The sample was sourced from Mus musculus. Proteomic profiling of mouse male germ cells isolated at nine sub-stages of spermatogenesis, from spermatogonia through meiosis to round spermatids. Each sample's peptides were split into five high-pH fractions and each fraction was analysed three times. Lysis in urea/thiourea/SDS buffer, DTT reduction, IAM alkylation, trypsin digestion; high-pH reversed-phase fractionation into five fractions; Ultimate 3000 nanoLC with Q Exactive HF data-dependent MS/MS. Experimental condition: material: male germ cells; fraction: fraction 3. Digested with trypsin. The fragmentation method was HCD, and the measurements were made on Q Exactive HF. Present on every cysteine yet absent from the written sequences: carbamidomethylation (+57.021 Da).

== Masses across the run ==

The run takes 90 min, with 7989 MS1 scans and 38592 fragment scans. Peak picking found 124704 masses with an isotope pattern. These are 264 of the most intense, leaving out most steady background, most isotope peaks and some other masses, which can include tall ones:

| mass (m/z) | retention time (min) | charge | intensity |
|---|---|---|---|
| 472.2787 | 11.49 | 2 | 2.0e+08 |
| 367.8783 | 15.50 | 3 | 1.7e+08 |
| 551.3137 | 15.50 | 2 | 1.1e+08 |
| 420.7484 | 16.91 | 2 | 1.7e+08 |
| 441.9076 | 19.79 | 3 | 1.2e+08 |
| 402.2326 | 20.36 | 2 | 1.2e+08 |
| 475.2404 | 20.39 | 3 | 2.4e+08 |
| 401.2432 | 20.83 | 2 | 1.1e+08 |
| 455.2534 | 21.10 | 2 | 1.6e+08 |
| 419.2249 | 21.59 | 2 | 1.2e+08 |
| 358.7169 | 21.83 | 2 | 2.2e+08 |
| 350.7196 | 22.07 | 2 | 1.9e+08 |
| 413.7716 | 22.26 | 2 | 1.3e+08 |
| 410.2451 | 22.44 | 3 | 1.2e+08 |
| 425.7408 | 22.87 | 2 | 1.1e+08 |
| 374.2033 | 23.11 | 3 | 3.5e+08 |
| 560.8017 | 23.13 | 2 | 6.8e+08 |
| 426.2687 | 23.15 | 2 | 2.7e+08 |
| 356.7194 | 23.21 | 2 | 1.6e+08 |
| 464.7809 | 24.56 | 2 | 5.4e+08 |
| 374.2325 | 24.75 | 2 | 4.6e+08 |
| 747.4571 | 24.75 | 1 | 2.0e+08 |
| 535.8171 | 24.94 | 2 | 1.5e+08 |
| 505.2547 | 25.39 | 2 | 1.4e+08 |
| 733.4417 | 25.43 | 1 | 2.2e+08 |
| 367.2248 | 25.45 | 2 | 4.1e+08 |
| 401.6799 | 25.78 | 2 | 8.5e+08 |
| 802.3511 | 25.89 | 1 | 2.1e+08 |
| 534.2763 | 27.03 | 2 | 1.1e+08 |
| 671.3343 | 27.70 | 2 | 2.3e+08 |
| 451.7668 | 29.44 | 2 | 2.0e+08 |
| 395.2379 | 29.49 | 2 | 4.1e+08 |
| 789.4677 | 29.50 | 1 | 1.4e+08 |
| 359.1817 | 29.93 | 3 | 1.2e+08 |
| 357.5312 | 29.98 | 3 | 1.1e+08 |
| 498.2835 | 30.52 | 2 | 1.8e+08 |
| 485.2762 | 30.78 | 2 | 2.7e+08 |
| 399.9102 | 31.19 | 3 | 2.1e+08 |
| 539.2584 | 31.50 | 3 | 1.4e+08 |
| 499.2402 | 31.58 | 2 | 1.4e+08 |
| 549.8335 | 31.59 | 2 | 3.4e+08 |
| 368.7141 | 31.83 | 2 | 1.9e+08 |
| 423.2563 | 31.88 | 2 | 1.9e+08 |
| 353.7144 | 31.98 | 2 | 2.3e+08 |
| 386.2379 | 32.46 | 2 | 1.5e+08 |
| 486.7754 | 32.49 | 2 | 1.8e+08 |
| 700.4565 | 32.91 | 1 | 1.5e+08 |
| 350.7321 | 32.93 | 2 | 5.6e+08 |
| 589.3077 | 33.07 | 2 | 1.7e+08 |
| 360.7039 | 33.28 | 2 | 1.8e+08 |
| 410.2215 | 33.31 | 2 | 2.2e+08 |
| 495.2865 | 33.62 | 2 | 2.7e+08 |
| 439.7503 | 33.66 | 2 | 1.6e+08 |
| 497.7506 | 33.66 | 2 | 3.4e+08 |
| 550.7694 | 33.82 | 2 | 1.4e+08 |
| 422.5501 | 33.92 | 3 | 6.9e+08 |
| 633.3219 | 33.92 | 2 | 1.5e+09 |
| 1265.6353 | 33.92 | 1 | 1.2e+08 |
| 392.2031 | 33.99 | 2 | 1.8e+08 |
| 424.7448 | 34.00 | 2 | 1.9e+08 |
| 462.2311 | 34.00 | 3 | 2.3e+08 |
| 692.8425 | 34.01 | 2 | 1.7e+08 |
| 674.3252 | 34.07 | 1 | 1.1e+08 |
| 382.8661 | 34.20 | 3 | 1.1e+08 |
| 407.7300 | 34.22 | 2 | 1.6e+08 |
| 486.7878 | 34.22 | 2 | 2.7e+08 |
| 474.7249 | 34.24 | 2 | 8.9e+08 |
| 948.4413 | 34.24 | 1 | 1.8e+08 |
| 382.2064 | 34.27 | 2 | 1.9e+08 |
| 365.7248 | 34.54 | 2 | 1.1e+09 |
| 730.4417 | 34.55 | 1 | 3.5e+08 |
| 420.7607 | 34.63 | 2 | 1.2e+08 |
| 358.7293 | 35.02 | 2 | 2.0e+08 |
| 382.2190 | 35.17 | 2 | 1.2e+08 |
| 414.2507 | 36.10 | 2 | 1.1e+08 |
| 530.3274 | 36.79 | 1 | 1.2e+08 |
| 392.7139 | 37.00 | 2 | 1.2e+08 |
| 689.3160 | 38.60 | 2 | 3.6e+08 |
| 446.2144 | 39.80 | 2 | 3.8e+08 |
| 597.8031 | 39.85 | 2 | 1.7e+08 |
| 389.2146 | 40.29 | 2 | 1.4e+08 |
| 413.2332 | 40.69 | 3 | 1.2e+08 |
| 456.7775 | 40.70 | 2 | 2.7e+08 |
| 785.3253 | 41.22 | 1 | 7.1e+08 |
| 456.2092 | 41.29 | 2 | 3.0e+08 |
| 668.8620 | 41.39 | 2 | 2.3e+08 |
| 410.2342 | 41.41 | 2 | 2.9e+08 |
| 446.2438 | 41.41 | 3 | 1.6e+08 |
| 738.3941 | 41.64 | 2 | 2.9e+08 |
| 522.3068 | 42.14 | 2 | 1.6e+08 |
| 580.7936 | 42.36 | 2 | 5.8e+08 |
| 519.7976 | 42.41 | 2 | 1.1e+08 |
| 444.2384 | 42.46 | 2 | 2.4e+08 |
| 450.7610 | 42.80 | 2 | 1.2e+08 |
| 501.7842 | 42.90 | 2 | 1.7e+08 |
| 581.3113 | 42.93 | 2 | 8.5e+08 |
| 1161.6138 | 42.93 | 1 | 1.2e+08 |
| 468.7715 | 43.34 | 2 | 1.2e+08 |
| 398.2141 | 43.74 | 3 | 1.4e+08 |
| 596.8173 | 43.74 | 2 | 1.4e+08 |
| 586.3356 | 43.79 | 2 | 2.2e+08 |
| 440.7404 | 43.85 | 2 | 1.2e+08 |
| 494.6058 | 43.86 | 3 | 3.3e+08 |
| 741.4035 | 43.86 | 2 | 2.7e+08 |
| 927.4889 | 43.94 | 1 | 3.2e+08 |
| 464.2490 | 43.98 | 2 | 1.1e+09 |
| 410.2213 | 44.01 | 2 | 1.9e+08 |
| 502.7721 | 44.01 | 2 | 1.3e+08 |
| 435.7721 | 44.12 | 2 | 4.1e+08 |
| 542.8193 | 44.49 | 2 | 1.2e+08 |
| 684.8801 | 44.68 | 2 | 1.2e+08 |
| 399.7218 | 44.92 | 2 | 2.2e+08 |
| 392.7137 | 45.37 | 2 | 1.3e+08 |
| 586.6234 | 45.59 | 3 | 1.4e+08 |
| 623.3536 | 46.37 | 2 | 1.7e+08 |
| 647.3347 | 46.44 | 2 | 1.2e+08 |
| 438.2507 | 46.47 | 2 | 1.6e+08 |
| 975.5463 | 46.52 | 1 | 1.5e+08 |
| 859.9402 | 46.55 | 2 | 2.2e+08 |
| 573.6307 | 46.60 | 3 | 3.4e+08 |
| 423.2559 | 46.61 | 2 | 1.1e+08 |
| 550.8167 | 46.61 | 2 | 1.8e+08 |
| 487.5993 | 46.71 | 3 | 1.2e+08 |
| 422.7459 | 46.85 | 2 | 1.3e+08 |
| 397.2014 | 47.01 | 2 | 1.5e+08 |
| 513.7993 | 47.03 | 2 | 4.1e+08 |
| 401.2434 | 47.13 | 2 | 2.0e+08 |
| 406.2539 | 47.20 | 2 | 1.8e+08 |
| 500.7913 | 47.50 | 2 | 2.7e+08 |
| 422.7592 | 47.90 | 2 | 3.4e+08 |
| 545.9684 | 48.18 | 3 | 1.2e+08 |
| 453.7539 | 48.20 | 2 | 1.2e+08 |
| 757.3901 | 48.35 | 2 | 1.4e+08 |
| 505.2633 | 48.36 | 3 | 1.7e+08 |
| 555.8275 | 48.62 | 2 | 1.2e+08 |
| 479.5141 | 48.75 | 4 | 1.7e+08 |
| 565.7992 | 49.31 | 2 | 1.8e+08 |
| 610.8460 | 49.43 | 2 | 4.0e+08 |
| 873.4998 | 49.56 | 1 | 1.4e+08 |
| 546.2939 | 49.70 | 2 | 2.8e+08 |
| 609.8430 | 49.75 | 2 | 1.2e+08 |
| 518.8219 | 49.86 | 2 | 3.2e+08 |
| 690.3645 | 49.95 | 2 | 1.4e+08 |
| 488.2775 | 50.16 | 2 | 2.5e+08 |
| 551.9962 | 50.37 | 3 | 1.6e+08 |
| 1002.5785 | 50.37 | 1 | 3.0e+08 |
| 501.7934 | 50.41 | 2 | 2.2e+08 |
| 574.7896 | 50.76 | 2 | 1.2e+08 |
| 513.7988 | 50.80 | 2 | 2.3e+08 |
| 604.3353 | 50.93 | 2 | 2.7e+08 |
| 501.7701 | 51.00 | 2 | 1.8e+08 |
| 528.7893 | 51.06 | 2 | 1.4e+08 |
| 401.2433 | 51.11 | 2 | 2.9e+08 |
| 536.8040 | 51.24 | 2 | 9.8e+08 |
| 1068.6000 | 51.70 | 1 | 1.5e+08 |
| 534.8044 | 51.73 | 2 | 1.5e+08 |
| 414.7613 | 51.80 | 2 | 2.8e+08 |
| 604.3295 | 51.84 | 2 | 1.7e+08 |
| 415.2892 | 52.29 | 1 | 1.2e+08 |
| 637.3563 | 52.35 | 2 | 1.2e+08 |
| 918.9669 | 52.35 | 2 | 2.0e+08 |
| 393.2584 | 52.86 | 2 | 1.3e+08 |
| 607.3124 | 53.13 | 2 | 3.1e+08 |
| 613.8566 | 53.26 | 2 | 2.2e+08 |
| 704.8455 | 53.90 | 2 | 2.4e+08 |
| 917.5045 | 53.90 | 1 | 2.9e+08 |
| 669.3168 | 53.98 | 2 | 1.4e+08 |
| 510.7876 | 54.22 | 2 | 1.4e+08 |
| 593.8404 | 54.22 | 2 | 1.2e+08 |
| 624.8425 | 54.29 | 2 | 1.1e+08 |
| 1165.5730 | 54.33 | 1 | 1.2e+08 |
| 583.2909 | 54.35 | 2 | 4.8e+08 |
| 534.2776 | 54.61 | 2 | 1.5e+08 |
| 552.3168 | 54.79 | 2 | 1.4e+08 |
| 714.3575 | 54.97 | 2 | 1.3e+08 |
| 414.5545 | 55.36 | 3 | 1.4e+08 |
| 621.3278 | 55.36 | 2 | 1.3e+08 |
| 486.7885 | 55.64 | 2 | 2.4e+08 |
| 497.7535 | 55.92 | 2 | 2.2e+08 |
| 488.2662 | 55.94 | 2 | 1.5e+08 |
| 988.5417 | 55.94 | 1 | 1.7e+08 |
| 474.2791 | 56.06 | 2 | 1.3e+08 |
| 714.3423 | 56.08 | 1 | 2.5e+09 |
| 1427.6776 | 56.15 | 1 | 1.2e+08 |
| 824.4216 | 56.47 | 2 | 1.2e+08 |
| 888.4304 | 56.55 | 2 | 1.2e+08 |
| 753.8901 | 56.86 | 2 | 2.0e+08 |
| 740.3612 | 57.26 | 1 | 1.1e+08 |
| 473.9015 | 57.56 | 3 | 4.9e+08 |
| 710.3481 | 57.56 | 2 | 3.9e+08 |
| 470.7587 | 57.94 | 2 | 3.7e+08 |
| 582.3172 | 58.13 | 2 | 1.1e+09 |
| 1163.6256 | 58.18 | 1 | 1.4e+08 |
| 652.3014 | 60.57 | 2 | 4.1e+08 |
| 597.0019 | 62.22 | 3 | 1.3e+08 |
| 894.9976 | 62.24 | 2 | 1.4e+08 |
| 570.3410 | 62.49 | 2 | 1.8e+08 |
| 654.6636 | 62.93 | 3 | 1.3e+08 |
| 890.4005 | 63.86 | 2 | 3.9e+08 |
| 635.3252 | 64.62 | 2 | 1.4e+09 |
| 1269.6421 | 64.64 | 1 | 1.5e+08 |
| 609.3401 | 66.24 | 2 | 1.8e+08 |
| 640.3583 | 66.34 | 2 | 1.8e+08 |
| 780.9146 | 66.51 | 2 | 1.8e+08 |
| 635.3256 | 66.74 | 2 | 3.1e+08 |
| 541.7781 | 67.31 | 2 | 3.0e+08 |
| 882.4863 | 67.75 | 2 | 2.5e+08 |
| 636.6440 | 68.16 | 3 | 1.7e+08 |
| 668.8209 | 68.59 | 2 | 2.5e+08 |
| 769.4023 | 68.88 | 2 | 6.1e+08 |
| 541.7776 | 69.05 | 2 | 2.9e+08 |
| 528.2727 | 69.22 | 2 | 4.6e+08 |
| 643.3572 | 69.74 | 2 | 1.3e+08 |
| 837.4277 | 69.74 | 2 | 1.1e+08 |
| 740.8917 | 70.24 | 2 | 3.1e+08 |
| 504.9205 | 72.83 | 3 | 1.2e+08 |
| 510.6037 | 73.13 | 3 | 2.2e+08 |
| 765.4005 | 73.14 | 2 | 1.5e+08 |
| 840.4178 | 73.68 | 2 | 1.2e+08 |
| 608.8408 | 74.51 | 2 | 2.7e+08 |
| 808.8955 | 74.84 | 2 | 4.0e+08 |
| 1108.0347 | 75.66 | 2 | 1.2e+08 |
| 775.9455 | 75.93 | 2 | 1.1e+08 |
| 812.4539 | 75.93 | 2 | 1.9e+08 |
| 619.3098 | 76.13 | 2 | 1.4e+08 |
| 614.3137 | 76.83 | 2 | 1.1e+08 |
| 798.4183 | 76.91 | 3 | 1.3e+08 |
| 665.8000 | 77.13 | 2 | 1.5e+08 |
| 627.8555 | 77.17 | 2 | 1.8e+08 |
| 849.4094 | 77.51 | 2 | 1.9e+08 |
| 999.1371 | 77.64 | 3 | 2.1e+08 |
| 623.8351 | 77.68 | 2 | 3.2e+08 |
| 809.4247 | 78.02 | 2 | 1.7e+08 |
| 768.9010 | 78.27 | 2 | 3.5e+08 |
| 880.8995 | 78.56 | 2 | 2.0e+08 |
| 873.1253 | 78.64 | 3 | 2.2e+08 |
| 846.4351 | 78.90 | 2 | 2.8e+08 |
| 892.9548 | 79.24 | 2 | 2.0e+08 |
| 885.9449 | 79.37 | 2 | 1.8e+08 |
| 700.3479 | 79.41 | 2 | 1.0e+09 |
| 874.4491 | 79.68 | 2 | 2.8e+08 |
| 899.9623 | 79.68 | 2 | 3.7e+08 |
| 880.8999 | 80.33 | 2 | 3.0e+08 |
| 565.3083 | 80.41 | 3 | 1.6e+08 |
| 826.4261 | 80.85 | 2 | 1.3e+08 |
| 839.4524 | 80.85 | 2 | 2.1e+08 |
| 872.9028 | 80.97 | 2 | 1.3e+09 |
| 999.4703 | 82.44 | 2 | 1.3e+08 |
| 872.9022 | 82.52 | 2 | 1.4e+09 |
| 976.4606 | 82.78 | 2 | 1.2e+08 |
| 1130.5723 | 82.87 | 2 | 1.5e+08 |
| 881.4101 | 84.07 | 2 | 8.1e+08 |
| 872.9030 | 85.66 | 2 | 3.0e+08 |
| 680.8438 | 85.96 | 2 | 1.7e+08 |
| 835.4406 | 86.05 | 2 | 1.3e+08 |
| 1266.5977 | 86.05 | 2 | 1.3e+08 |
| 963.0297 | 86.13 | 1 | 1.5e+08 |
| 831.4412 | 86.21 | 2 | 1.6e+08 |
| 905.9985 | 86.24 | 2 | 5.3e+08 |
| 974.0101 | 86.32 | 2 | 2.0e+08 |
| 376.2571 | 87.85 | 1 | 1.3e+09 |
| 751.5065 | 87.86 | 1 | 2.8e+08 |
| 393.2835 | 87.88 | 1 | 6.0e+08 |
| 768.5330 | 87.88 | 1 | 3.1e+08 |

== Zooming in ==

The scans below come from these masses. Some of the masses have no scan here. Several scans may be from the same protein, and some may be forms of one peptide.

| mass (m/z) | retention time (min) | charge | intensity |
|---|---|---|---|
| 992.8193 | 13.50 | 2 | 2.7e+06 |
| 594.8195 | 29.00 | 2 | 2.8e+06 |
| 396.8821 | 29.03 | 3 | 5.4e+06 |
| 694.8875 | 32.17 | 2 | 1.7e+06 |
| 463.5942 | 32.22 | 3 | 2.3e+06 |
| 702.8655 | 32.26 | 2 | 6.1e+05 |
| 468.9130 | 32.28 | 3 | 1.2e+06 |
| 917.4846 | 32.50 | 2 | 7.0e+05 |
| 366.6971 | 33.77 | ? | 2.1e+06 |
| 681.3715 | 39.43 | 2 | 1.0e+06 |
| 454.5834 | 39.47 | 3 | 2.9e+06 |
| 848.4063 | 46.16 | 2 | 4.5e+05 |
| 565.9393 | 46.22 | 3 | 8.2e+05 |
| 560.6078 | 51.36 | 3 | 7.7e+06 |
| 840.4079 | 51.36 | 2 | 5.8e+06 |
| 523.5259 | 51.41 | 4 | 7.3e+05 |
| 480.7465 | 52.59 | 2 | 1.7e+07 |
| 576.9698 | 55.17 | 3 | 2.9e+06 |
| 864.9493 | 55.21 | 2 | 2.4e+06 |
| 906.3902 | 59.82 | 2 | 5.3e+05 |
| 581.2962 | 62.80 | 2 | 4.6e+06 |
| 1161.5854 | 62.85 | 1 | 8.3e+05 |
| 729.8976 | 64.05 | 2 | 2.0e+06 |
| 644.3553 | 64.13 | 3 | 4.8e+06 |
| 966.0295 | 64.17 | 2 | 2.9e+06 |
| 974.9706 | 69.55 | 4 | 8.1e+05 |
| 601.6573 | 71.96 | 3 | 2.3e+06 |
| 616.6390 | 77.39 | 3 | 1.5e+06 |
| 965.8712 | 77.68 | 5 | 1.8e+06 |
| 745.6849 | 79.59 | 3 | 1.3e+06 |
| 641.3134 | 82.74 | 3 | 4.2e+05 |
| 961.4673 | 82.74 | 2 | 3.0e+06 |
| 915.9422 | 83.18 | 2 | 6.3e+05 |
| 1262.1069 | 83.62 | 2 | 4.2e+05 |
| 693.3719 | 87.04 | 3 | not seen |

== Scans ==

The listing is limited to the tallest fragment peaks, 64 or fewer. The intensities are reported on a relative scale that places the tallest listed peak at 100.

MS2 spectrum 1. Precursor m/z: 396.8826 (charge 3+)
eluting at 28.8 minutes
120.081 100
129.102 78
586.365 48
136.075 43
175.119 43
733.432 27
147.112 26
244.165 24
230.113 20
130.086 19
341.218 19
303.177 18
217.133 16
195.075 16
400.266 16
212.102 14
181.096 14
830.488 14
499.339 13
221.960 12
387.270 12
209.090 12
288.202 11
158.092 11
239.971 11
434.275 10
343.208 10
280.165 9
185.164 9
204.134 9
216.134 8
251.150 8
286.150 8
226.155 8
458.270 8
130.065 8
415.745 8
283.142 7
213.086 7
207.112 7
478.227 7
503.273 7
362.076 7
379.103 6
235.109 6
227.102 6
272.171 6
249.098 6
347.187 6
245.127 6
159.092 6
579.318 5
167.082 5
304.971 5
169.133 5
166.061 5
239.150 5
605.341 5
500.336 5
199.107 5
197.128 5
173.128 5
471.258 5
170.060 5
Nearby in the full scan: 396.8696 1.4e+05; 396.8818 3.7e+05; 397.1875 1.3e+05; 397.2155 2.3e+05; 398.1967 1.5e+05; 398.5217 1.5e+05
Sequence: TQEPFSVRPK (prob. 0.99)
From: mRNA-capping enzyme (Rngtt, O55236)
Peaks accounted for:
m/z 120.08: F immonium
m/z 129.10: y1-H2O
m/z 130.09: y1-NH3
m/z 147.11: y1
m/z 212.10: b2-H2O
m/z 213.09: b2-NH3
m/z 226.16: y2-H2O
m/z 230.11: b2
m/z 244.17: y2
m/z 343.21: internal SVR
m/z 400.27: y3
m/z 415.75: y7++
m/z 471.26: y8-H2O++
m/z 499.34: y4
m/z 586.37: y5
m/z 733.43: y6
m/z 830.49: y7

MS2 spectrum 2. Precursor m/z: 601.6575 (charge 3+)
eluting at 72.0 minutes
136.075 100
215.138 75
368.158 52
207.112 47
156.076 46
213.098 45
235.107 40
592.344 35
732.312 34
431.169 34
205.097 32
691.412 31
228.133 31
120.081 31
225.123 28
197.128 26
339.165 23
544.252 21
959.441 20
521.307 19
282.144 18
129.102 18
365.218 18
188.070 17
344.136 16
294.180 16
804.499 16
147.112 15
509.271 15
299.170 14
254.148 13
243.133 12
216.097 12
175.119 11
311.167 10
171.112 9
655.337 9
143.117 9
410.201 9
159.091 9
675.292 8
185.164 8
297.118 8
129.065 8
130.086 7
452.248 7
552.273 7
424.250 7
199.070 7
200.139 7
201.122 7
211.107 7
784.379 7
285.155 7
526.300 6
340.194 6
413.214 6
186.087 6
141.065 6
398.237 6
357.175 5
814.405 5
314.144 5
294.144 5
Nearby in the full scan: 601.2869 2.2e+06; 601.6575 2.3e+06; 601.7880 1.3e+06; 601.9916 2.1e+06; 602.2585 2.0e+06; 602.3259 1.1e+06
Sequence: VQGGALEESQLVAGVAFK (prob. 0.99)
From: T-complex protein 1 subunit eta (Cct7, P80313)
Peaks accounted for:
m/z 120.08: F immonium
m/z 129.10: y1-H2O
m/z 130.09: y1-NH3
m/z 147.11: y1
m/z 186.09: internal GGA
m/z 200.14: a2
m/z 211.11: b2-NH3
m/z 228.13: b2
m/z 285.16: b3
m/z 294.18: y2
m/z 299.17: internal GGAL
m/z 314.14: internal QGGA
m/z 365.22: y3
m/z 413.21: b5
m/z 509.27: b6-NH3
m/z 521.31: y5
m/z 526.30: b6
m/z 592.34: y6
m/z 655.34: b7
m/z 691.41: y7
m/z 784.38: b8
m/z 804.50: y8

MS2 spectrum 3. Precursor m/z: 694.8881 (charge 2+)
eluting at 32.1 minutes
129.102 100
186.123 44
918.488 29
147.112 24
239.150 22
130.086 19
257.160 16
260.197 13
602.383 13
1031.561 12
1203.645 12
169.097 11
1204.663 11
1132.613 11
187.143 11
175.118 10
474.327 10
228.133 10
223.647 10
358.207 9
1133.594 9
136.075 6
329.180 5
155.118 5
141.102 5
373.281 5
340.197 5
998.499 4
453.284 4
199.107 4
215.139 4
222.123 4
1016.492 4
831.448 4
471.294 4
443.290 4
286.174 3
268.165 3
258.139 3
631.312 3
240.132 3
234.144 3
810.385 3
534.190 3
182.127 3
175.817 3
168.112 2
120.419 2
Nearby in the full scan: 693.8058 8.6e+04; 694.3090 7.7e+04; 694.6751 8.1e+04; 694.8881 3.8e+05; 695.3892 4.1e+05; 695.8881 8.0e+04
Sequence: GKATISNDGATILK (prob. 0.99)
From: T-complex protein 1 subunit eta (Cct7, P80313)
Peaks accounted for:
m/z 129.10: y1-H2O
m/z 130.09: y1-NH3
m/z 147.11: y1
m/z 168.11: b2-H2O
m/z 169.10: b2-NH3
m/z 186.12: b2
m/z 187.14: internal TI-CO
m/z 215.14: internal TI
m/z 239.15: b3-H2O
m/z 240.13: b3-NH3
m/z 257.16: b3
m/z 260.20: y2
m/z 268.17: internal ATI-H2O
m/z 286.17: internal ATI
m/z 340.20: b4-H2O
m/z 358.21: b4
m/z 373.28: y3
m/z 453.28: b5-H2O
m/z 471.29: b5
m/z 474.33: y4
m/z 602.38: y6
m/z 831.45: y8
m/z 918.49: y9
m/z 998.50: b11-H2O
m/z 1016.49: b11
m/z 1031.56: y10
m/z 1132.61: y11
m/z 1203.65: y12

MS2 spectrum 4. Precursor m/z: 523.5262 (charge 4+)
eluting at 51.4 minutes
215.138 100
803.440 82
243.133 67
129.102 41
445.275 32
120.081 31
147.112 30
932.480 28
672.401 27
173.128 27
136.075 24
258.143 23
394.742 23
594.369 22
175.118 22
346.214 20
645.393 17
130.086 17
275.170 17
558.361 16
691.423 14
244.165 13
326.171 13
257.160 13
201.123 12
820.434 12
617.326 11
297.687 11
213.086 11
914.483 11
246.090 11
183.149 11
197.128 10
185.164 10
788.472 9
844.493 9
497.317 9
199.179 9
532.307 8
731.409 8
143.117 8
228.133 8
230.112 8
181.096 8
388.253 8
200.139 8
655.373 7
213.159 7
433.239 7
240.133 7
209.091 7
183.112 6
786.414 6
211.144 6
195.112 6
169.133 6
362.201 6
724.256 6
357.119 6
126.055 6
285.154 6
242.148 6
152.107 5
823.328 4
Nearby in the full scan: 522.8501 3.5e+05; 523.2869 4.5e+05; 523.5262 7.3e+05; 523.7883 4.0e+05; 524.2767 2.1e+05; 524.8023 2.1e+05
Sequence: KYPLDPDTELMPPPPPKR (prob. 0.90)
From: mRNA-capping enzyme (Rngtt, O55236)
Peaks accounted for:
m/z 136.08: Y immonium
m/z 175.12: y1
m/z 195.11: b3++
m/z 297.69: y5++
m/z 346.21: y6++
m/z 394.74: y7++
m/z 497.32: y4
m/z 594.37: y5
m/z 617.33: b5
m/z 691.42: y6
m/z 788.47: y7

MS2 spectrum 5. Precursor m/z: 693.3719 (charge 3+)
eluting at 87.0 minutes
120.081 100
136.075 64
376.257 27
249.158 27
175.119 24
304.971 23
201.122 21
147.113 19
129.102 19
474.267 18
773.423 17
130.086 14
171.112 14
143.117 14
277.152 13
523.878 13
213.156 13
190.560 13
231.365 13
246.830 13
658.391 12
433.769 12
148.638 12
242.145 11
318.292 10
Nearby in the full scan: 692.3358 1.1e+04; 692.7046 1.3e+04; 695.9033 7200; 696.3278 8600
Sequence: no peptide assigned

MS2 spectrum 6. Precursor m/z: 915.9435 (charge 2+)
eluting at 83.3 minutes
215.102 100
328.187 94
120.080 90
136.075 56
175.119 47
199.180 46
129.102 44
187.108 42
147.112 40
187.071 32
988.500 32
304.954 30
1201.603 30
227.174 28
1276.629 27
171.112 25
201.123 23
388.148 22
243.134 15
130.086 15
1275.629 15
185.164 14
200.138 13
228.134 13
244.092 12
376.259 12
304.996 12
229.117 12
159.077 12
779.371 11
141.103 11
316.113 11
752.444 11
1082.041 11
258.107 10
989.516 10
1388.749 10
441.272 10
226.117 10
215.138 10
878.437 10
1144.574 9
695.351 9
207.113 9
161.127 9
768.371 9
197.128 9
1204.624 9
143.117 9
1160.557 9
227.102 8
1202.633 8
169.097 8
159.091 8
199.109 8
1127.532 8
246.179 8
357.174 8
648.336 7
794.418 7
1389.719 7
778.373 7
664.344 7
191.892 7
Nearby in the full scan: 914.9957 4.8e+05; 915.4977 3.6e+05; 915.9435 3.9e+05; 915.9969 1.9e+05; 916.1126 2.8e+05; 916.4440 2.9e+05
Sequence: (-17.03)-QEFLEGGVGHVEMLFR (prob. 0.90)
From: WD repeat domain phosphoinositide-interacting protein 3 (Wdr45b, Q9CR39)
Peaks accounted for:
m/z 120.08: F immonium
m/z 175.12: y1
m/z 388.15: b3
m/z 695.35: y5
m/z 794.42: y6
m/z 988.50: y8
m/z 1201.60: y11

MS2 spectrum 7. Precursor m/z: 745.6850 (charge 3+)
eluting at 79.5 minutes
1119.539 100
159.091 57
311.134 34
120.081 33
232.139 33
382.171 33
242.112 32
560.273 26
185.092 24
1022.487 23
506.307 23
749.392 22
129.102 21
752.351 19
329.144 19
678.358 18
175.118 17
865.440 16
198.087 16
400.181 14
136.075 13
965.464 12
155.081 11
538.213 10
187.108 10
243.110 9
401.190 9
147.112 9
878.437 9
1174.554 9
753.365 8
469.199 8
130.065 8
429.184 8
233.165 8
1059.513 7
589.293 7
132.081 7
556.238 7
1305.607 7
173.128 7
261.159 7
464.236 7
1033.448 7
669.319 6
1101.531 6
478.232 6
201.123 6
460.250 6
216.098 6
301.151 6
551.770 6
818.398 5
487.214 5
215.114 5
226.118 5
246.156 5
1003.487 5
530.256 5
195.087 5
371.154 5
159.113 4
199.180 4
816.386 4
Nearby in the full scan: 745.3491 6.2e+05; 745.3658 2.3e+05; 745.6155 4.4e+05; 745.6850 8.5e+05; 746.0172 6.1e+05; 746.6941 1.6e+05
Sequence: (+43.01)-AAGSASSLGGGAWPGSEAGDFLAR (prob. 0.35)
From: 40-kDa huntingtin-associated protein (F8a1, Q00558), if the peptide is right
Peaks accounted for:
m/z 120.08: F immonium
m/z 155.08: internal PG
m/z 159.09: W immonium
m/z 173.13: internal SL-CO
m/z 175.12: y1
m/z 198.09: internal AGS-H2O
m/z 201.12: internal SL
m/z 215.11: a3
m/z 216.10: internal AGS
m/z 233.17: internal FL-CO
m/z 242.11: internal PGS
m/z 243.11: b3
m/z 246.16: y2
m/z 261.16: internal FL
m/z 371.15: internal PGSE
m/z 506.31: y4
m/z 560.27: y11++
m/z 678.36: y6
m/z 749.39: y7
m/z 878.44: y8
m/z 965.46: y9
m/z 1022.49: y10
m/z 1101.53: y11-H2O
m/z 1119.54: y11
m/z 1305.61: y12

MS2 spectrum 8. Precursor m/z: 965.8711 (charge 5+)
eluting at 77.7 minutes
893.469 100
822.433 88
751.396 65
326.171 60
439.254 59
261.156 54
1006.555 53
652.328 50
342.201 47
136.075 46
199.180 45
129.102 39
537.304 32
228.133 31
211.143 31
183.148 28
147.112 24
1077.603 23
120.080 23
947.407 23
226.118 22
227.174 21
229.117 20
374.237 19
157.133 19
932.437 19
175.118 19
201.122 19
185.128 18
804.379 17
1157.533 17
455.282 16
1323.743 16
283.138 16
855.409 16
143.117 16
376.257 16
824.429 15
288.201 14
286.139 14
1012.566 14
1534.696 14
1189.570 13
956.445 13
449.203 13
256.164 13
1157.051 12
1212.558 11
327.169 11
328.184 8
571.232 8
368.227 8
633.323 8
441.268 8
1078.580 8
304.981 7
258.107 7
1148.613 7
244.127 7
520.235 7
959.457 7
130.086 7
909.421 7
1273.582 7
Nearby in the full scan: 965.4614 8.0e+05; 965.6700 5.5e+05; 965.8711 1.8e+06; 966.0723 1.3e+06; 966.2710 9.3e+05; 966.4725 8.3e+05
Sequence: no peptide assigned

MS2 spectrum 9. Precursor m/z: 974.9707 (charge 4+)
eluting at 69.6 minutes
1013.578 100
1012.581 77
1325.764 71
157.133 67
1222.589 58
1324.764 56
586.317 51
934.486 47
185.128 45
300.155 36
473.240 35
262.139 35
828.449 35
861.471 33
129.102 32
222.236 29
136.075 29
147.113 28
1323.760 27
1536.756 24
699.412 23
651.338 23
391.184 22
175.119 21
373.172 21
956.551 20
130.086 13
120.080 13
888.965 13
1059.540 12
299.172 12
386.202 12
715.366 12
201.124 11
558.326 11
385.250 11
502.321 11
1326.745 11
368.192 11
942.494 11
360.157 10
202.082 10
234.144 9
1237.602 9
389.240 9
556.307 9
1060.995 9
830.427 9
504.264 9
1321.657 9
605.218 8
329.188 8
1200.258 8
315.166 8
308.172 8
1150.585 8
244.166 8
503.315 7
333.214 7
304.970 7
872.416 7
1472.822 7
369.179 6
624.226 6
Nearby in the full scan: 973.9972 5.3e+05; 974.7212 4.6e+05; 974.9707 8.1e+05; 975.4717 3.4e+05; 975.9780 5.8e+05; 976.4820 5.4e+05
Sequence: AINSLGIHVLDSSRPTDPLSHSSNCSSEPSVFIEDK isolated at M+1 (prob. 0.90)
From: ATPase WRNIP1 (Wrnip1, Q91XU0)
Peaks accounted for:
m/z 120.08: F immonium
m/z 129.10: y1-H2O
m/z 130.09: y1-NH3
m/z 147.11: y1
m/z 157.13: a2
m/z 185.13: b2
m/z 262.14: y2
m/z 299.17: b3
m/z 308.17: internal GIH
m/z 315.17: internal INS
m/z 368.19: b4-H2O
m/z 369.18: b4-NH3
m/z 373.17: y3-H2O
m/z 386.20: b4
m/z 391.18: y3
m/z 504.26: y4
m/z 556.31: b6
m/z 651.34: y5
m/z 888.97: b17++
m/z 934.49: y8
m/z 1150.59: y10
m/z 1237.60: y11
m/z 1321.66: b25-NH3++

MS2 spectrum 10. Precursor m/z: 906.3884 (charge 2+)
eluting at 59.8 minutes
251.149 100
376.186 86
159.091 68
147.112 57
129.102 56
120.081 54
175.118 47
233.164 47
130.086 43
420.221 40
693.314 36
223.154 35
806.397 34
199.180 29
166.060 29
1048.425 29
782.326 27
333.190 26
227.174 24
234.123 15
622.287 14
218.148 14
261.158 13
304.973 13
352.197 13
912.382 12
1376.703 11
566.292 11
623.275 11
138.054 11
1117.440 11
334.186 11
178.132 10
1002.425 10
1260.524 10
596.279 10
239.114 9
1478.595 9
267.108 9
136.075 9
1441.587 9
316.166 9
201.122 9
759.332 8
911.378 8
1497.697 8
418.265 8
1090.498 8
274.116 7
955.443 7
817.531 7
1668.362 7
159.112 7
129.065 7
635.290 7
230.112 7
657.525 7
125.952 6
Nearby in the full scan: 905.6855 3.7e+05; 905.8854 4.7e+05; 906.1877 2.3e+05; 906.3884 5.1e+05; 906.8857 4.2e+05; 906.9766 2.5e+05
Sequence: LFDMQQHECAMSWK isolated at M+1 (prob. 0.99)
From: WD repeat-containing protein 91 (Wdr91, Q7TMQ7)
Peaks accounted for:
m/z 120.08: F immonium
m/z 129.10: y1-H2O
m/z 130.09: y1-NH3
m/z 147.11: y1
m/z 159.09: W immonium
m/z 233.16: a2
m/z 239.11: internal HE-CO
m/z 261.16: b2
m/z 267.11: internal HE
m/z 274.12: internal SW
m/z 316.17: y2-NH3
m/z 333.19: y2
m/z 376.19: b3
m/z 420.22: y3
m/z 635.29: b5
m/z 782.33: y6
m/z 911.38: y7
m/z 912.38: y7 isotope
m/z 1048.43: y8
m/z 1260.52: b10
m/z 1478.60: b12

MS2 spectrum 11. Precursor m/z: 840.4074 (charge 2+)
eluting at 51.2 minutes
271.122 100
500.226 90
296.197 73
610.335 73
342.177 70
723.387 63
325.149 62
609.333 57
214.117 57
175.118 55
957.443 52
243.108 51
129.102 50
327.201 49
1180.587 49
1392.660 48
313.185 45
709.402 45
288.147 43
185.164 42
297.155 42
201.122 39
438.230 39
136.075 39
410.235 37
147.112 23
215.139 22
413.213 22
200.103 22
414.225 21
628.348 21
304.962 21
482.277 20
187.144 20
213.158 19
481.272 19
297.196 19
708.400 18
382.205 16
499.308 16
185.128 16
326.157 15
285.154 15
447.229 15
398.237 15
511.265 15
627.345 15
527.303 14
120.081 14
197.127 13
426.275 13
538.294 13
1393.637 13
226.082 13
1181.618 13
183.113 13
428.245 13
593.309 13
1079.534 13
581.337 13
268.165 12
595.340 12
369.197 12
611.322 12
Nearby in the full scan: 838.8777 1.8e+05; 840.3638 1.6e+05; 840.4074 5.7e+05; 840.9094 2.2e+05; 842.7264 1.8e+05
Sequence: MRPDTLQDYIGQSR (prob. 0.90)
From: ATPase WRNIP1 (Wrnip1, Q91XU0)
Peaks accounted for:
m/z 136.08: Y immonium
m/z 175.12: y1
m/z 271.12: b2-NH3
m/z 288.15: b2
m/z 447.23: y4
m/z 500.23: b4
m/z 957.44: b8
m/z 1079.53: y9
m/z 1180.59: y10
m/z 1392.66: y12

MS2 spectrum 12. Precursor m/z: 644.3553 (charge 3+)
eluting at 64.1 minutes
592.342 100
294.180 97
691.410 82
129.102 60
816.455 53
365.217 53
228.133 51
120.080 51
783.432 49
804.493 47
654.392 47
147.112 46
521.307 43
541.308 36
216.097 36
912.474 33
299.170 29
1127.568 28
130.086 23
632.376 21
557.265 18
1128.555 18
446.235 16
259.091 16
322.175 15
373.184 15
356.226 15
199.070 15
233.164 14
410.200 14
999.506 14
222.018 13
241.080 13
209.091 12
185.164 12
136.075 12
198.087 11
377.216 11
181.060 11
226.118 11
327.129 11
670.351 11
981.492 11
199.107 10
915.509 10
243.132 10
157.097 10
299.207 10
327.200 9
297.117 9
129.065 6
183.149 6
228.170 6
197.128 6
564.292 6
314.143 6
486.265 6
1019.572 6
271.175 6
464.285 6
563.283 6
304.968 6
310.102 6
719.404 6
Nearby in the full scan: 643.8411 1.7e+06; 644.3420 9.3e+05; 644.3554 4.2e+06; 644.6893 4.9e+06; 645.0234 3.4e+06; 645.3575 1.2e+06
Against scan 2, this peptide measures about 128.09 Da heavier. Recurring here: that scan's y1, y2, y3, y5, y6, y7 and y8. Moved by the same mass: scan 2's b2 to 356.23 (b3 here), b5 to 541.31 (b6 here), b6 to 654.39 (b7 here), b7 to 783.43 (b8 here), b8 to 912.47 (b9 here).
Sequence: KVQGGALEESQLVAGVAFK (prob. 0.99)
From: T-complex protein 1 subunit eta (Cct7, P80313)
Peaks accounted for:
m/z 120.08: F immonium
m/z 129.07: internal GA
m/z 129.10: y1-H2O
m/z 130.09: y1-NH3
m/z 147.11: y1
m/z 157.10: internal GV
m/z 198.09: internal SQ-H2O
m/z 216.10: internal SQ
m/z 228.13: internal VQ
m/z 228.17: b2
m/z 241.08: internal EE-H2O
m/z 243.13: internal LE
m/z 259.09: internal EE
m/z 294.18: y2
m/z 299.17: internal GGAL
m/z 314.14: internal QGGA
m/z 327.20: internal VAGV
m/z 356.23: b3
m/z 365.22: y3
m/z 464.29: y4
m/z 521.31: y5
m/z 541.31: b6
m/z 564.29: b11++
m/z 592.34: y6
m/z 654.39: b7
m/z 691.41: y7
m/z 783.43: b8
m/z 804.49: y8
m/z 912.47: b9
m/z 981.49: b10-H2O
m/z 999.51: b10
m/z 1127.57: b11

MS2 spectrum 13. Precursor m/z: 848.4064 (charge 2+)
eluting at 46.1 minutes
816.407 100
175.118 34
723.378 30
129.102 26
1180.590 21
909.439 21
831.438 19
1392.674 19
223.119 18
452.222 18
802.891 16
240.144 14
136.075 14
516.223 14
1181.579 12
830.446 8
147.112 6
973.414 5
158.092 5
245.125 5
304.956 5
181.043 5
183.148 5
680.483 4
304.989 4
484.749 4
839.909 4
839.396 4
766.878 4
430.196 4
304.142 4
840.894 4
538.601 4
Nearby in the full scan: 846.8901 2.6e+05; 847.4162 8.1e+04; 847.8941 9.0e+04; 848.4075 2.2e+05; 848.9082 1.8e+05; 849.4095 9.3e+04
Against scan 11, this peptide measures about 16.00 Da heavier. Shared peaks include scan 11's y1, y10 and y12. Moved by the same mass: scan 11's b2 to 304.14, b4 to 516.22.
Sequence: M(+15.99)RPDTLQDYIGQSR (prob. 0.90)
From: ATPase WRNIP1 (Wrnip1, Q91XU0)
Peaks accounted for:
m/z 136.08: Y immonium
m/z 158.09: y1-NH3
m/z 175.12: y1
m/z 240.14: b2-CH4SO
m/z 245.13: y2-NH3
m/z 304.14: b2
m/z 452.22: b4-CH4SO
m/z 516.22: b4
m/z 723.38: y6
m/z 816.41: parent-CH4SO++
m/z 839.40: parent-H2O++
m/z 909.44: b8-CH4SO
m/z 1180.59: y10
m/z 1392.67: y12

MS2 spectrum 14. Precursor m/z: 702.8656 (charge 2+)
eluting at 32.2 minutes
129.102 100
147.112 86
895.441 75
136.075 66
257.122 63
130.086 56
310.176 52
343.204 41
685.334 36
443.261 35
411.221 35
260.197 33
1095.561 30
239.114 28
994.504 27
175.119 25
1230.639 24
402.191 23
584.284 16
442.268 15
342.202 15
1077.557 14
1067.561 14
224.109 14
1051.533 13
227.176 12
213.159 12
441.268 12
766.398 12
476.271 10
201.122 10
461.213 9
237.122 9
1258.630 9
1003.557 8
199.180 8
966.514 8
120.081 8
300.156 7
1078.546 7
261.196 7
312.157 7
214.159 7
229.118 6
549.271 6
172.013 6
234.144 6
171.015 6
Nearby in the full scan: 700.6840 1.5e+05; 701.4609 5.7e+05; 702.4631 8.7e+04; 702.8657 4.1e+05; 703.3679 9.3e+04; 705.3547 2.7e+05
Sequence: MNRPAPVEVTYK (prob. 0.99)
From: Protein tyrosine phosphatase type IVA 1 (Ptp4a1, Q63739)
Peaks accounted for:
m/z 129.10: y1-H2O
m/z 130.09: y1-NH3
m/z 136.08: Y immonium
m/z 147.11: y1
m/z 201.12: internal VT
m/z 229.12: internal VE
m/z 310.18: y2
m/z 402.19: b3
m/z 411.22: y3
m/z 766.40: b7
m/z 895.44: b8
m/z 966.51: a9
m/z 994.50: b9
m/z 1003.56: y9
m/z 1067.56: a10
m/z 1077.56: b10-H2O
m/z 1078.55: b10-NH3
m/z 1095.56: b10
m/z 1258.63: b11

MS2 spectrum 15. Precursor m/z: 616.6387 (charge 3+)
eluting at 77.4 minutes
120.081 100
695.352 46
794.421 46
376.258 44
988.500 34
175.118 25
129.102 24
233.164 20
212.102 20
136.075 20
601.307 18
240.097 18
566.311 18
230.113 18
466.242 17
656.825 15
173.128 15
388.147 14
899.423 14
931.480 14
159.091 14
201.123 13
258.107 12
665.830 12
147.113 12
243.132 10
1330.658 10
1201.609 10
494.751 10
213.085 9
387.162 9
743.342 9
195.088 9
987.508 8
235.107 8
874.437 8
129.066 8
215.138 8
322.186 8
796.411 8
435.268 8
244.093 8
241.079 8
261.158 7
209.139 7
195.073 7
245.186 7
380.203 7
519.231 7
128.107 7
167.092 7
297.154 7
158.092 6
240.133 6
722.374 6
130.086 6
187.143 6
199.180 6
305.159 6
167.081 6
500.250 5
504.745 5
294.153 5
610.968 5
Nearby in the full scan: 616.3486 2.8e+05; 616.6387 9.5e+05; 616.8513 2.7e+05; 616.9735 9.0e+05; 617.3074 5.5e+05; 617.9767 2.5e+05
Against scan 6, this peptide measures about 17.02 Da heavier. Recurring here: that scan's y1, y5, y6, y8 and y11.
Sequence: QEFLEGGVGHVEMLFR (prob. 0.99)
From: WD repeat domain phosphoinositide-interacting protein 3 (Wdr45b, Q9CR39)
Peaks accounted for:
m/z 120.08: F immonium
m/z 158.09: y1-NH3
m/z 167.09: internal GH-CO
m/z 175.12: y1
m/z 195.09: internal GH
m/z 215.14: internal LE-CO
m/z 230.11: a2
m/z 233.16: internal FL-CO
m/z 240.10: b2-H2O
m/z 241.08: b2-NH3
m/z 243.13: internal LE
m/z 244.09: internal EGG
m/z 258.11: b2
m/z 261.16: internal FL
m/z 294.15: internal VGH
m/z 305.16: y2-NH3
m/z 322.19: y2
m/z 387.16: b3-H2O
m/z 388.15: b3-NH3
m/z 435.27: y3
m/z 466.24: y7++
m/z 494.75: y8++
m/z 500.25: b4-H2O
m/z 519.23: b10-NH3++
m/z 566.31: y4
m/z 601.31: y11++
m/z 610.97: parent-NH3+++
m/z 656.83: y12-H2O++
m/z 665.83: y12++
m/z 695.35: y5
m/z 722.37: y13++
m/z 743.34: b7-H2O
m/z 794.42: y6
m/z 899.42: b9-H2O
m/z 931.48: y7
m/z 988.50: y8
m/z 1201.61: y11
m/z 1330.66: y12

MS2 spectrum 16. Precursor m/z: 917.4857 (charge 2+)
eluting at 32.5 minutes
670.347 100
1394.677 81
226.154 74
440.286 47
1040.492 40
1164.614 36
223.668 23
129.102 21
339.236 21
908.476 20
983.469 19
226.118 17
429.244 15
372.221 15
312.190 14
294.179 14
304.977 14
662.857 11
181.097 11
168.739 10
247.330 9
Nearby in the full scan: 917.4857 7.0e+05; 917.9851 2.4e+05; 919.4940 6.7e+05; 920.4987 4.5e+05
Sequence: KPTLPASVGPSEPGSGPQK (prob. 0.90)
From: HCLS1-binding protein 3 (Hs1bp3, Q3TC93)
Peaks accounted for:
m/z 129.10: y1-H2O
m/z 226.12: internal PQ
m/z 226.15: b2
m/z 294.18: internal PTL-H2O
m/z 312.19: internal PTL
m/z 372.22: y3
m/z 429.24: y4
m/z 440.29: b4
m/z 670.35: y7
m/z 908.48: parent-H2O++
m/z 983.47: y10
m/z 1040.49: y11
m/z 1164.61: b12
m/z 1394.68: y15

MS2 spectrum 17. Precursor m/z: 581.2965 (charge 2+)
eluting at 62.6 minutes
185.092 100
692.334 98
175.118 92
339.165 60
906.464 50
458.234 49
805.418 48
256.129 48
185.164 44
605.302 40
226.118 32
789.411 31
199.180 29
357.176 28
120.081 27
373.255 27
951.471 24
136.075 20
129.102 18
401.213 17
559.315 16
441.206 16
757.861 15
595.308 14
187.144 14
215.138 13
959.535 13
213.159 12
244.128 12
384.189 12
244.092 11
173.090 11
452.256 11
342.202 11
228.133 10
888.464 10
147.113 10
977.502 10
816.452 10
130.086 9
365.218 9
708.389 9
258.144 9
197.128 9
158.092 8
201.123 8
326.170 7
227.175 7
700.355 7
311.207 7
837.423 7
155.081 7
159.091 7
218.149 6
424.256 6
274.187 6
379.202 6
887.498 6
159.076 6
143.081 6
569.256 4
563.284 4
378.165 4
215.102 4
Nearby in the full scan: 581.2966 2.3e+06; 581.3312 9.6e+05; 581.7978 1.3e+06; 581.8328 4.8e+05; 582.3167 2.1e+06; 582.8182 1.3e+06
Sequence: (+42.01)-AAATLSFGPER (prob. 0.99)
From: Nischarin (Nisch, Q80TM9)
Peaks accounted for:
m/z 120.08: F immonium
m/z 143.08: internal AA
m/z 155.08: internal GP
m/z 158.09: y1-NH3
m/z 173.09: internal AT
m/z 175.12: y1
m/z 185.09: b2
m/z 187.14: internal TL-CO
m/z 197.13: internal TL-H2O
m/z 201.12: internal LS
m/z 215.14: internal TL
m/z 226.12: internal AAT-H2O
m/z 228.13: a3
m/z 244.13: internal AAT
m/z 256.13: b3
m/z 339.17: b4-H2O
m/z 357.18: b4
m/z 384.19: y3-NH3
m/z 401.21: y3
m/z 441.21: y4-NH3
m/z 458.23: y4
m/z 605.30: y5
m/z 692.33: y6
m/z 805.42: y7
m/z 906.46: y8
m/z 977.50: y9

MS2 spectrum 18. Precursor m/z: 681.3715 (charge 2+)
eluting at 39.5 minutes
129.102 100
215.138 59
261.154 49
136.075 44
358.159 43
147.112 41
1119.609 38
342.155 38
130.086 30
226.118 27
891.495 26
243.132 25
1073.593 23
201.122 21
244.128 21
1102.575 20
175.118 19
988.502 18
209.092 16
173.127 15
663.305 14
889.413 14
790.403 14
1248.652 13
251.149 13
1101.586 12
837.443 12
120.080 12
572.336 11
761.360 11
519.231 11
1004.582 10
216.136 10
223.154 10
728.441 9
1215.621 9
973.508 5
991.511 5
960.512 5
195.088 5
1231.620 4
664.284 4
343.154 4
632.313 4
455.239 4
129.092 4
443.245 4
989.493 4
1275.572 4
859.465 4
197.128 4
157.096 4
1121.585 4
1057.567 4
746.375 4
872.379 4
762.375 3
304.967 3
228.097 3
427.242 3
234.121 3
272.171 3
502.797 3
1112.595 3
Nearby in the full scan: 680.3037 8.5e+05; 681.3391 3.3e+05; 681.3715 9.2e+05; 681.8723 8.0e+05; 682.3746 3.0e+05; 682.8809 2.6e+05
Sequence: LEDIYRPTINK (prob. 0.99)
From: WD repeat-containing protein 91 (Wdr91, Q7TMQ7)
Peaks accounted for:
m/z 129.10: y1-H2O
m/z 130.09: y1-NH3
m/z 136.08: Y immonium
m/z 147.11: y1
m/z 215.14: a2
m/z 243.13: b2
m/z 244.13: y2-NH3
m/z 261.15: y2
m/z 358.16: b3
m/z 502.80: y8++
m/z 572.34: y5
m/z 728.44: y6
m/z 790.40: b6
m/z 891.50: y7
m/z 960.51: a8
m/z 988.50: b8
m/z 1004.58: y8
m/z 1073.59: a9
m/z 1101.59: b9
m/z 1102.58: y9-NH3
m/z 1119.61: y9
m/z 1215.62: b10
m/z 1231.62: y10-NH3
m/z 1248.65: y10

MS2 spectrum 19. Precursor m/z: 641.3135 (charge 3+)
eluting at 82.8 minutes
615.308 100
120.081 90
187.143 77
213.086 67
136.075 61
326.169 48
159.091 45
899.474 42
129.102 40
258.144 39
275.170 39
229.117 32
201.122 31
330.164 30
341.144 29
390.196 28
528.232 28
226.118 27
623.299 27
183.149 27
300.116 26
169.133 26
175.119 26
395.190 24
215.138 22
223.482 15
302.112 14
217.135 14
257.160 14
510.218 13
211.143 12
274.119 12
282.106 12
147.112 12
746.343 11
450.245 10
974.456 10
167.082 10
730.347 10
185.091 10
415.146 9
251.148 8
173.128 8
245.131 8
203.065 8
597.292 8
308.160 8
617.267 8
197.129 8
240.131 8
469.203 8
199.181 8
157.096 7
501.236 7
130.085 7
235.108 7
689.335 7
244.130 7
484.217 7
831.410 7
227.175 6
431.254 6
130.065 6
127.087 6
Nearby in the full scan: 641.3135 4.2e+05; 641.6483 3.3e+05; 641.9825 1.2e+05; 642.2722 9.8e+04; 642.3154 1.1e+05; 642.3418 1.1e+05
Sequence: TIDWVSFVEVMPQN(+0.98)QK (prob. 0.99)
From: ATP synthase peripheral stalk subunit d, mitochondrial (Atp5pd, Q9DCX2)
Peaks accounted for:
m/z 120.08: F immonium
m/z 129.10: y1-H2O
m/z 130.09: y1-NH3
m/z 147.11: y1
m/z 159.09: W immonium
m/z 187.14: a2
m/z 197.13: b2-H2O
m/z 215.14: b2
m/z 257.16: y2-H2O
m/z 258.14: y2-NH3
m/z 275.17: y2
m/z 308.16: y5++
m/z 330.16: b3
m/z 341.14: internal PQN(+0.98)
m/z 390.20: y3
m/z 469.20: internal PQN(+0.98)Q
m/z 615.31: b5
m/z 746.34: y6
m/z 974.46: y8

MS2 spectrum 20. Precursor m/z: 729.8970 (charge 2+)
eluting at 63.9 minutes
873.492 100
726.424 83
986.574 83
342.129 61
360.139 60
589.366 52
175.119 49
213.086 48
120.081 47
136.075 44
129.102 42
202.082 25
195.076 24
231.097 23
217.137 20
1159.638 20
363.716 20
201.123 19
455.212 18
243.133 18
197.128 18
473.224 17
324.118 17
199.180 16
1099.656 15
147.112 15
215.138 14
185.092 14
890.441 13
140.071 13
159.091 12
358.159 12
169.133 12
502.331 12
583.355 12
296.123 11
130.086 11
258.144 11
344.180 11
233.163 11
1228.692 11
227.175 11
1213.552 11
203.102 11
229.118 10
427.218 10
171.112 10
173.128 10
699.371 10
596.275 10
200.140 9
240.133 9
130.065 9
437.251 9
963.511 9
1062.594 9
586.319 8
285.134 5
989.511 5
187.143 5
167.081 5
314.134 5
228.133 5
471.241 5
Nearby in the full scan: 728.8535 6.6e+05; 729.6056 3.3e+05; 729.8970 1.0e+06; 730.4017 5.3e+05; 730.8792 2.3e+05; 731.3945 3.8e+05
Sequence: ETEILFHSTLLR (prob. 0.99)
From: Nucleolar protein 6 (Nol6, Q8R5K4)
Peaks accounted for:
m/z 120.08: F immonium
m/z 175.12: y1
m/z 187.14: internal TL-CO
m/z 197.13: internal TL-H2O
m/z 199.18: internal IL-CO
m/z 203.10: a2
m/z 213.09: b2-H2O
m/z 215.14: internal TL
m/z 227.18: internal IL
m/z 231.10: b2
m/z 243.13: internal EI
m/z 285.13: internal FH
m/z 342.13: b3-H2O
m/z 344.18: internal TEI
m/z 360.14: b3
m/z 363.72: y6++
m/z 437.25: y7++
m/z 455.21: b4-H2O
m/z 473.22: b4
m/z 502.33: y4
m/z 589.37: y5
m/z 726.42: y6
m/z 873.49: y7
m/z 986.57: y8
m/z 1099.66: y9
m/z 1228.69: y10

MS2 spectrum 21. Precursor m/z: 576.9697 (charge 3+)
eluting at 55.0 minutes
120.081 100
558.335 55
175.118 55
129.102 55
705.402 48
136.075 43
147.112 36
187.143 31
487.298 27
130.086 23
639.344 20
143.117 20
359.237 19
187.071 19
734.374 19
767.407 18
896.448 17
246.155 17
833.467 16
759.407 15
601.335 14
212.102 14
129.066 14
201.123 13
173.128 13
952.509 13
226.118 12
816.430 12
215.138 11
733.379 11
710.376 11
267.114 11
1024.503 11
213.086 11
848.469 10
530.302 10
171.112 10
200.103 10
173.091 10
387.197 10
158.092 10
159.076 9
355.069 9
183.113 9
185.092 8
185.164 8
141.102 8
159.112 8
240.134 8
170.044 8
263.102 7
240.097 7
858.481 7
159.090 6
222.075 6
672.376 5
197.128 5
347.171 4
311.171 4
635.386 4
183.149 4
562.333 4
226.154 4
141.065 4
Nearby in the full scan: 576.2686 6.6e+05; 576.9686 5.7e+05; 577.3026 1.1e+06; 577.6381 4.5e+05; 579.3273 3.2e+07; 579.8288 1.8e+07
Sequence: KPNVAEAGEQFAQLAR (prob. 0.99)
From: 40-kDa huntingtin-associated protein (F8a1, Q00558)
Peaks accounted for:
m/z 120.08: F immonium
m/z 129.07: internal AG
m/z 143.12: internal VA-CO
m/z 158.09: y1-NH3
m/z 159.08: internal GE-CO
m/z 171.11: internal VA
m/z 175.12: y1
m/z 187.07: internal GE
m/z 200.10: internal AQ
m/z 212.10: internal PN
m/z 226.15: b2
m/z 246.16: y2
m/z 311.17: b6-H2O++
m/z 347.17: internal QFA
m/z 359.24: y3
m/z 487.30: y4
m/z 558.34: y5
m/z 639.34: b6
m/z 705.40: y6
m/z 710.38: b7
m/z 733.38: b14-H2O++
m/z 767.41: b8
m/z 816.43: y7-NH3
m/z 833.47: y7
m/z 896.45: b9
m/z 1024.50: b10

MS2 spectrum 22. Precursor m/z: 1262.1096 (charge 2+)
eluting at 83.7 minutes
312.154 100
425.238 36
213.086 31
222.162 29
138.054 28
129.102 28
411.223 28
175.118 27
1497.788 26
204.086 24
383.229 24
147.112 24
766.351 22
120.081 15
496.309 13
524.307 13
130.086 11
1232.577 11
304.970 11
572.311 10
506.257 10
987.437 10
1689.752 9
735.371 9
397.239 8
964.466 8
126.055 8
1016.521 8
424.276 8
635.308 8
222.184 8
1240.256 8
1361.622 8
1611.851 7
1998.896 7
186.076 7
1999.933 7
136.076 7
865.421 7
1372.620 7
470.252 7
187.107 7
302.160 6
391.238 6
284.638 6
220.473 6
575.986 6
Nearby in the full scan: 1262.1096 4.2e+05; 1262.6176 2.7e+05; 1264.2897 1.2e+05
Sequence: VPDVLFYDNVQHMVVMEDMLK isolated at M+1 (prob. 0.90); or VPDVLFYDNVQ(+0.98)HMVVMEDMLK (prob. 0.10)
Deamidation and a 13C precursor both add about 1 Da.
From: von Willebrand factor A domain-containing protein 8 (Vwa8, Q8CC88)
Peaks accounted for, taking the likeliest candidate:
m/z 120.08: F immonium
m/z 129.10: y1-H2O
m/z 130.09: y1-NH3
m/z 136.08: Y immonium
m/z 147.11: y1
m/z 312.15: b3
m/z 383.23: a4
m/z 391.24: y3
m/z 411.22: b4
m/z 425.24: internal PDVL
m/z 496.31: a5
m/z 506.26: y4
m/z 524.31: b5
m/z 635.31: y5
m/z 735.37: internal PDVLFY
m/z 766.35: y6
m/z 865.42: y7
m/z 964.47: y8
m/z 1232.58: y10
m/z 1998.90: y16
m/z 1999.93: b17-NH3

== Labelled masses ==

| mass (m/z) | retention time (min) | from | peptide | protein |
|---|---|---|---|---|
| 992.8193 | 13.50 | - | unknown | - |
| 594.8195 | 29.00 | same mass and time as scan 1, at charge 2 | TQEPFSVRPK | Rngtt |
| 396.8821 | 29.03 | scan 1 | TQEPFSVRPK | Rngtt |
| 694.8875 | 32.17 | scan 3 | GKATISNDGATILK | Cct7 |
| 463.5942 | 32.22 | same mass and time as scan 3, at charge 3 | GKATISNDGATILK | Cct7 |
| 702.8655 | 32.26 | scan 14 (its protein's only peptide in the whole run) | MNRPAPVEVTYK | Ptp4a1 (rests on one peptide) |
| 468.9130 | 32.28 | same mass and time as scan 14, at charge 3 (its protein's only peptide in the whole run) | MNRPAPVEVTYK | Ptp4a1 (rests on one peptide) |
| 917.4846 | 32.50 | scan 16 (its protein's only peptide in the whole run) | KPTLPASVGPSEPGSGPQK | Hs1bp3 (rests on one peptide) |
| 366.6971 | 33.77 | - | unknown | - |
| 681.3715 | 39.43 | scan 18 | LEDIYRPTINK | Wdr91 |
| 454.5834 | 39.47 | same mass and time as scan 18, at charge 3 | LEDIYRPTINK | Wdr91 |
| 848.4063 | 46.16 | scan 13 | M(+15.99)RPDTLQDYIGQSR | Wrnip1 |
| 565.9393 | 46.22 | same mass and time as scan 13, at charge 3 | M(+15.99)RPDTLQDYIGQSR | Wrnip1 |
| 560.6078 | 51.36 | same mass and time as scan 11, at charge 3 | MRPDTLQDYIGQSR | Wrnip1 |
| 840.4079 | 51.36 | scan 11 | MRPDTLQDYIGQSR | Wrnip1 |
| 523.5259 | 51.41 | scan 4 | KYPLDPDTELMPPPPPKR | Rngtt |
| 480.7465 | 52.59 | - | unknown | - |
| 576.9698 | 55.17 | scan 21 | KPNVAEAGEQFAQLAR | F8a1 |
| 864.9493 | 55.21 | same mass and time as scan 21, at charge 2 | KPNVAEAGEQFAQLAR | F8a1 |
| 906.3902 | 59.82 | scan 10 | LFDMQQHECAMSWK isolated at M+1 | Wdr91 |
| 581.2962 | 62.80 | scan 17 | (+42.01)-AAATLSFGPER | Nisch |
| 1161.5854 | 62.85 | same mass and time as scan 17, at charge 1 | (+42.01)-AAATLSFGPER | Nisch |
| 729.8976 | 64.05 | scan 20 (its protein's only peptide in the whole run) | ETEILFHSTLLR | Nol6 (rests on one peptide) |
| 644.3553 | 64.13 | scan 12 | KVQGGALEESQLVAGVAFK | Cct7 |
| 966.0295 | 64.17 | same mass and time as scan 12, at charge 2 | KVQGGALEESQLVAGVAFK | Cct7 |
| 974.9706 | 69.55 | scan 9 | AINSLGIHVLDSSRPTDPLSHSSNCSSEPSVFIEDK isolated at M+1 | Wrnip1 |
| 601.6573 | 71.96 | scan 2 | VQGGALEESQLVAGVAFK | Cct7 |
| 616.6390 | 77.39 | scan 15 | QEFLEGGVGHVEMLFR | Wdr45b |
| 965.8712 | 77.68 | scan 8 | unknown | - |
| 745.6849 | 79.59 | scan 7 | (+43.01)-AAGSASSLGGGAWPGSEAGDFLAR (only a guess) | F8a1, if the peptide is right |
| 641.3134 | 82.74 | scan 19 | TIDWVSFVEVMPQN(+0.98)QK | Atp5pd |
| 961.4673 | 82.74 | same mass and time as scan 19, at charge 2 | TIDWVSFVEVMPQN(+0.98)QK | Atp5pd |
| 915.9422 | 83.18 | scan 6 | (-17.03)-QEFLEGGVGHVEMLFR | Wdr45b |
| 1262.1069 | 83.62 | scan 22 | VPDVLFYDNVQHMVVMEDMLK isolated at M+1 | Vwa8 |
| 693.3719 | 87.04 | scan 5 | unknown | - |

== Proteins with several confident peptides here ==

- Scans 1 and 4: 2 peptides of mRNA-capping enzyme (Rngtt, O55236). These scans cover residues 404-413 and 575-592 of its 597 residues.
- Scans 2, 3 and 12: 3 peptides of T-complex protein 1 subunit eta (Cct7, P80313). These scans cover residues 54-67 and 199-217 of its 544 residues.
- Scans 9, 11 and 13: 2 peptides of ATPase WRNIP1 (Wrnip1, Q91XU0). These scans cover residues 226-239 and 387-422 of its 660 residues.
- Scans 10 and 18: 2 peptides of WD repeat-containing protein 91 (Wdr91, Q7TMQ7). These scans cover residues 76-86 and 589-602 of its 748 residues.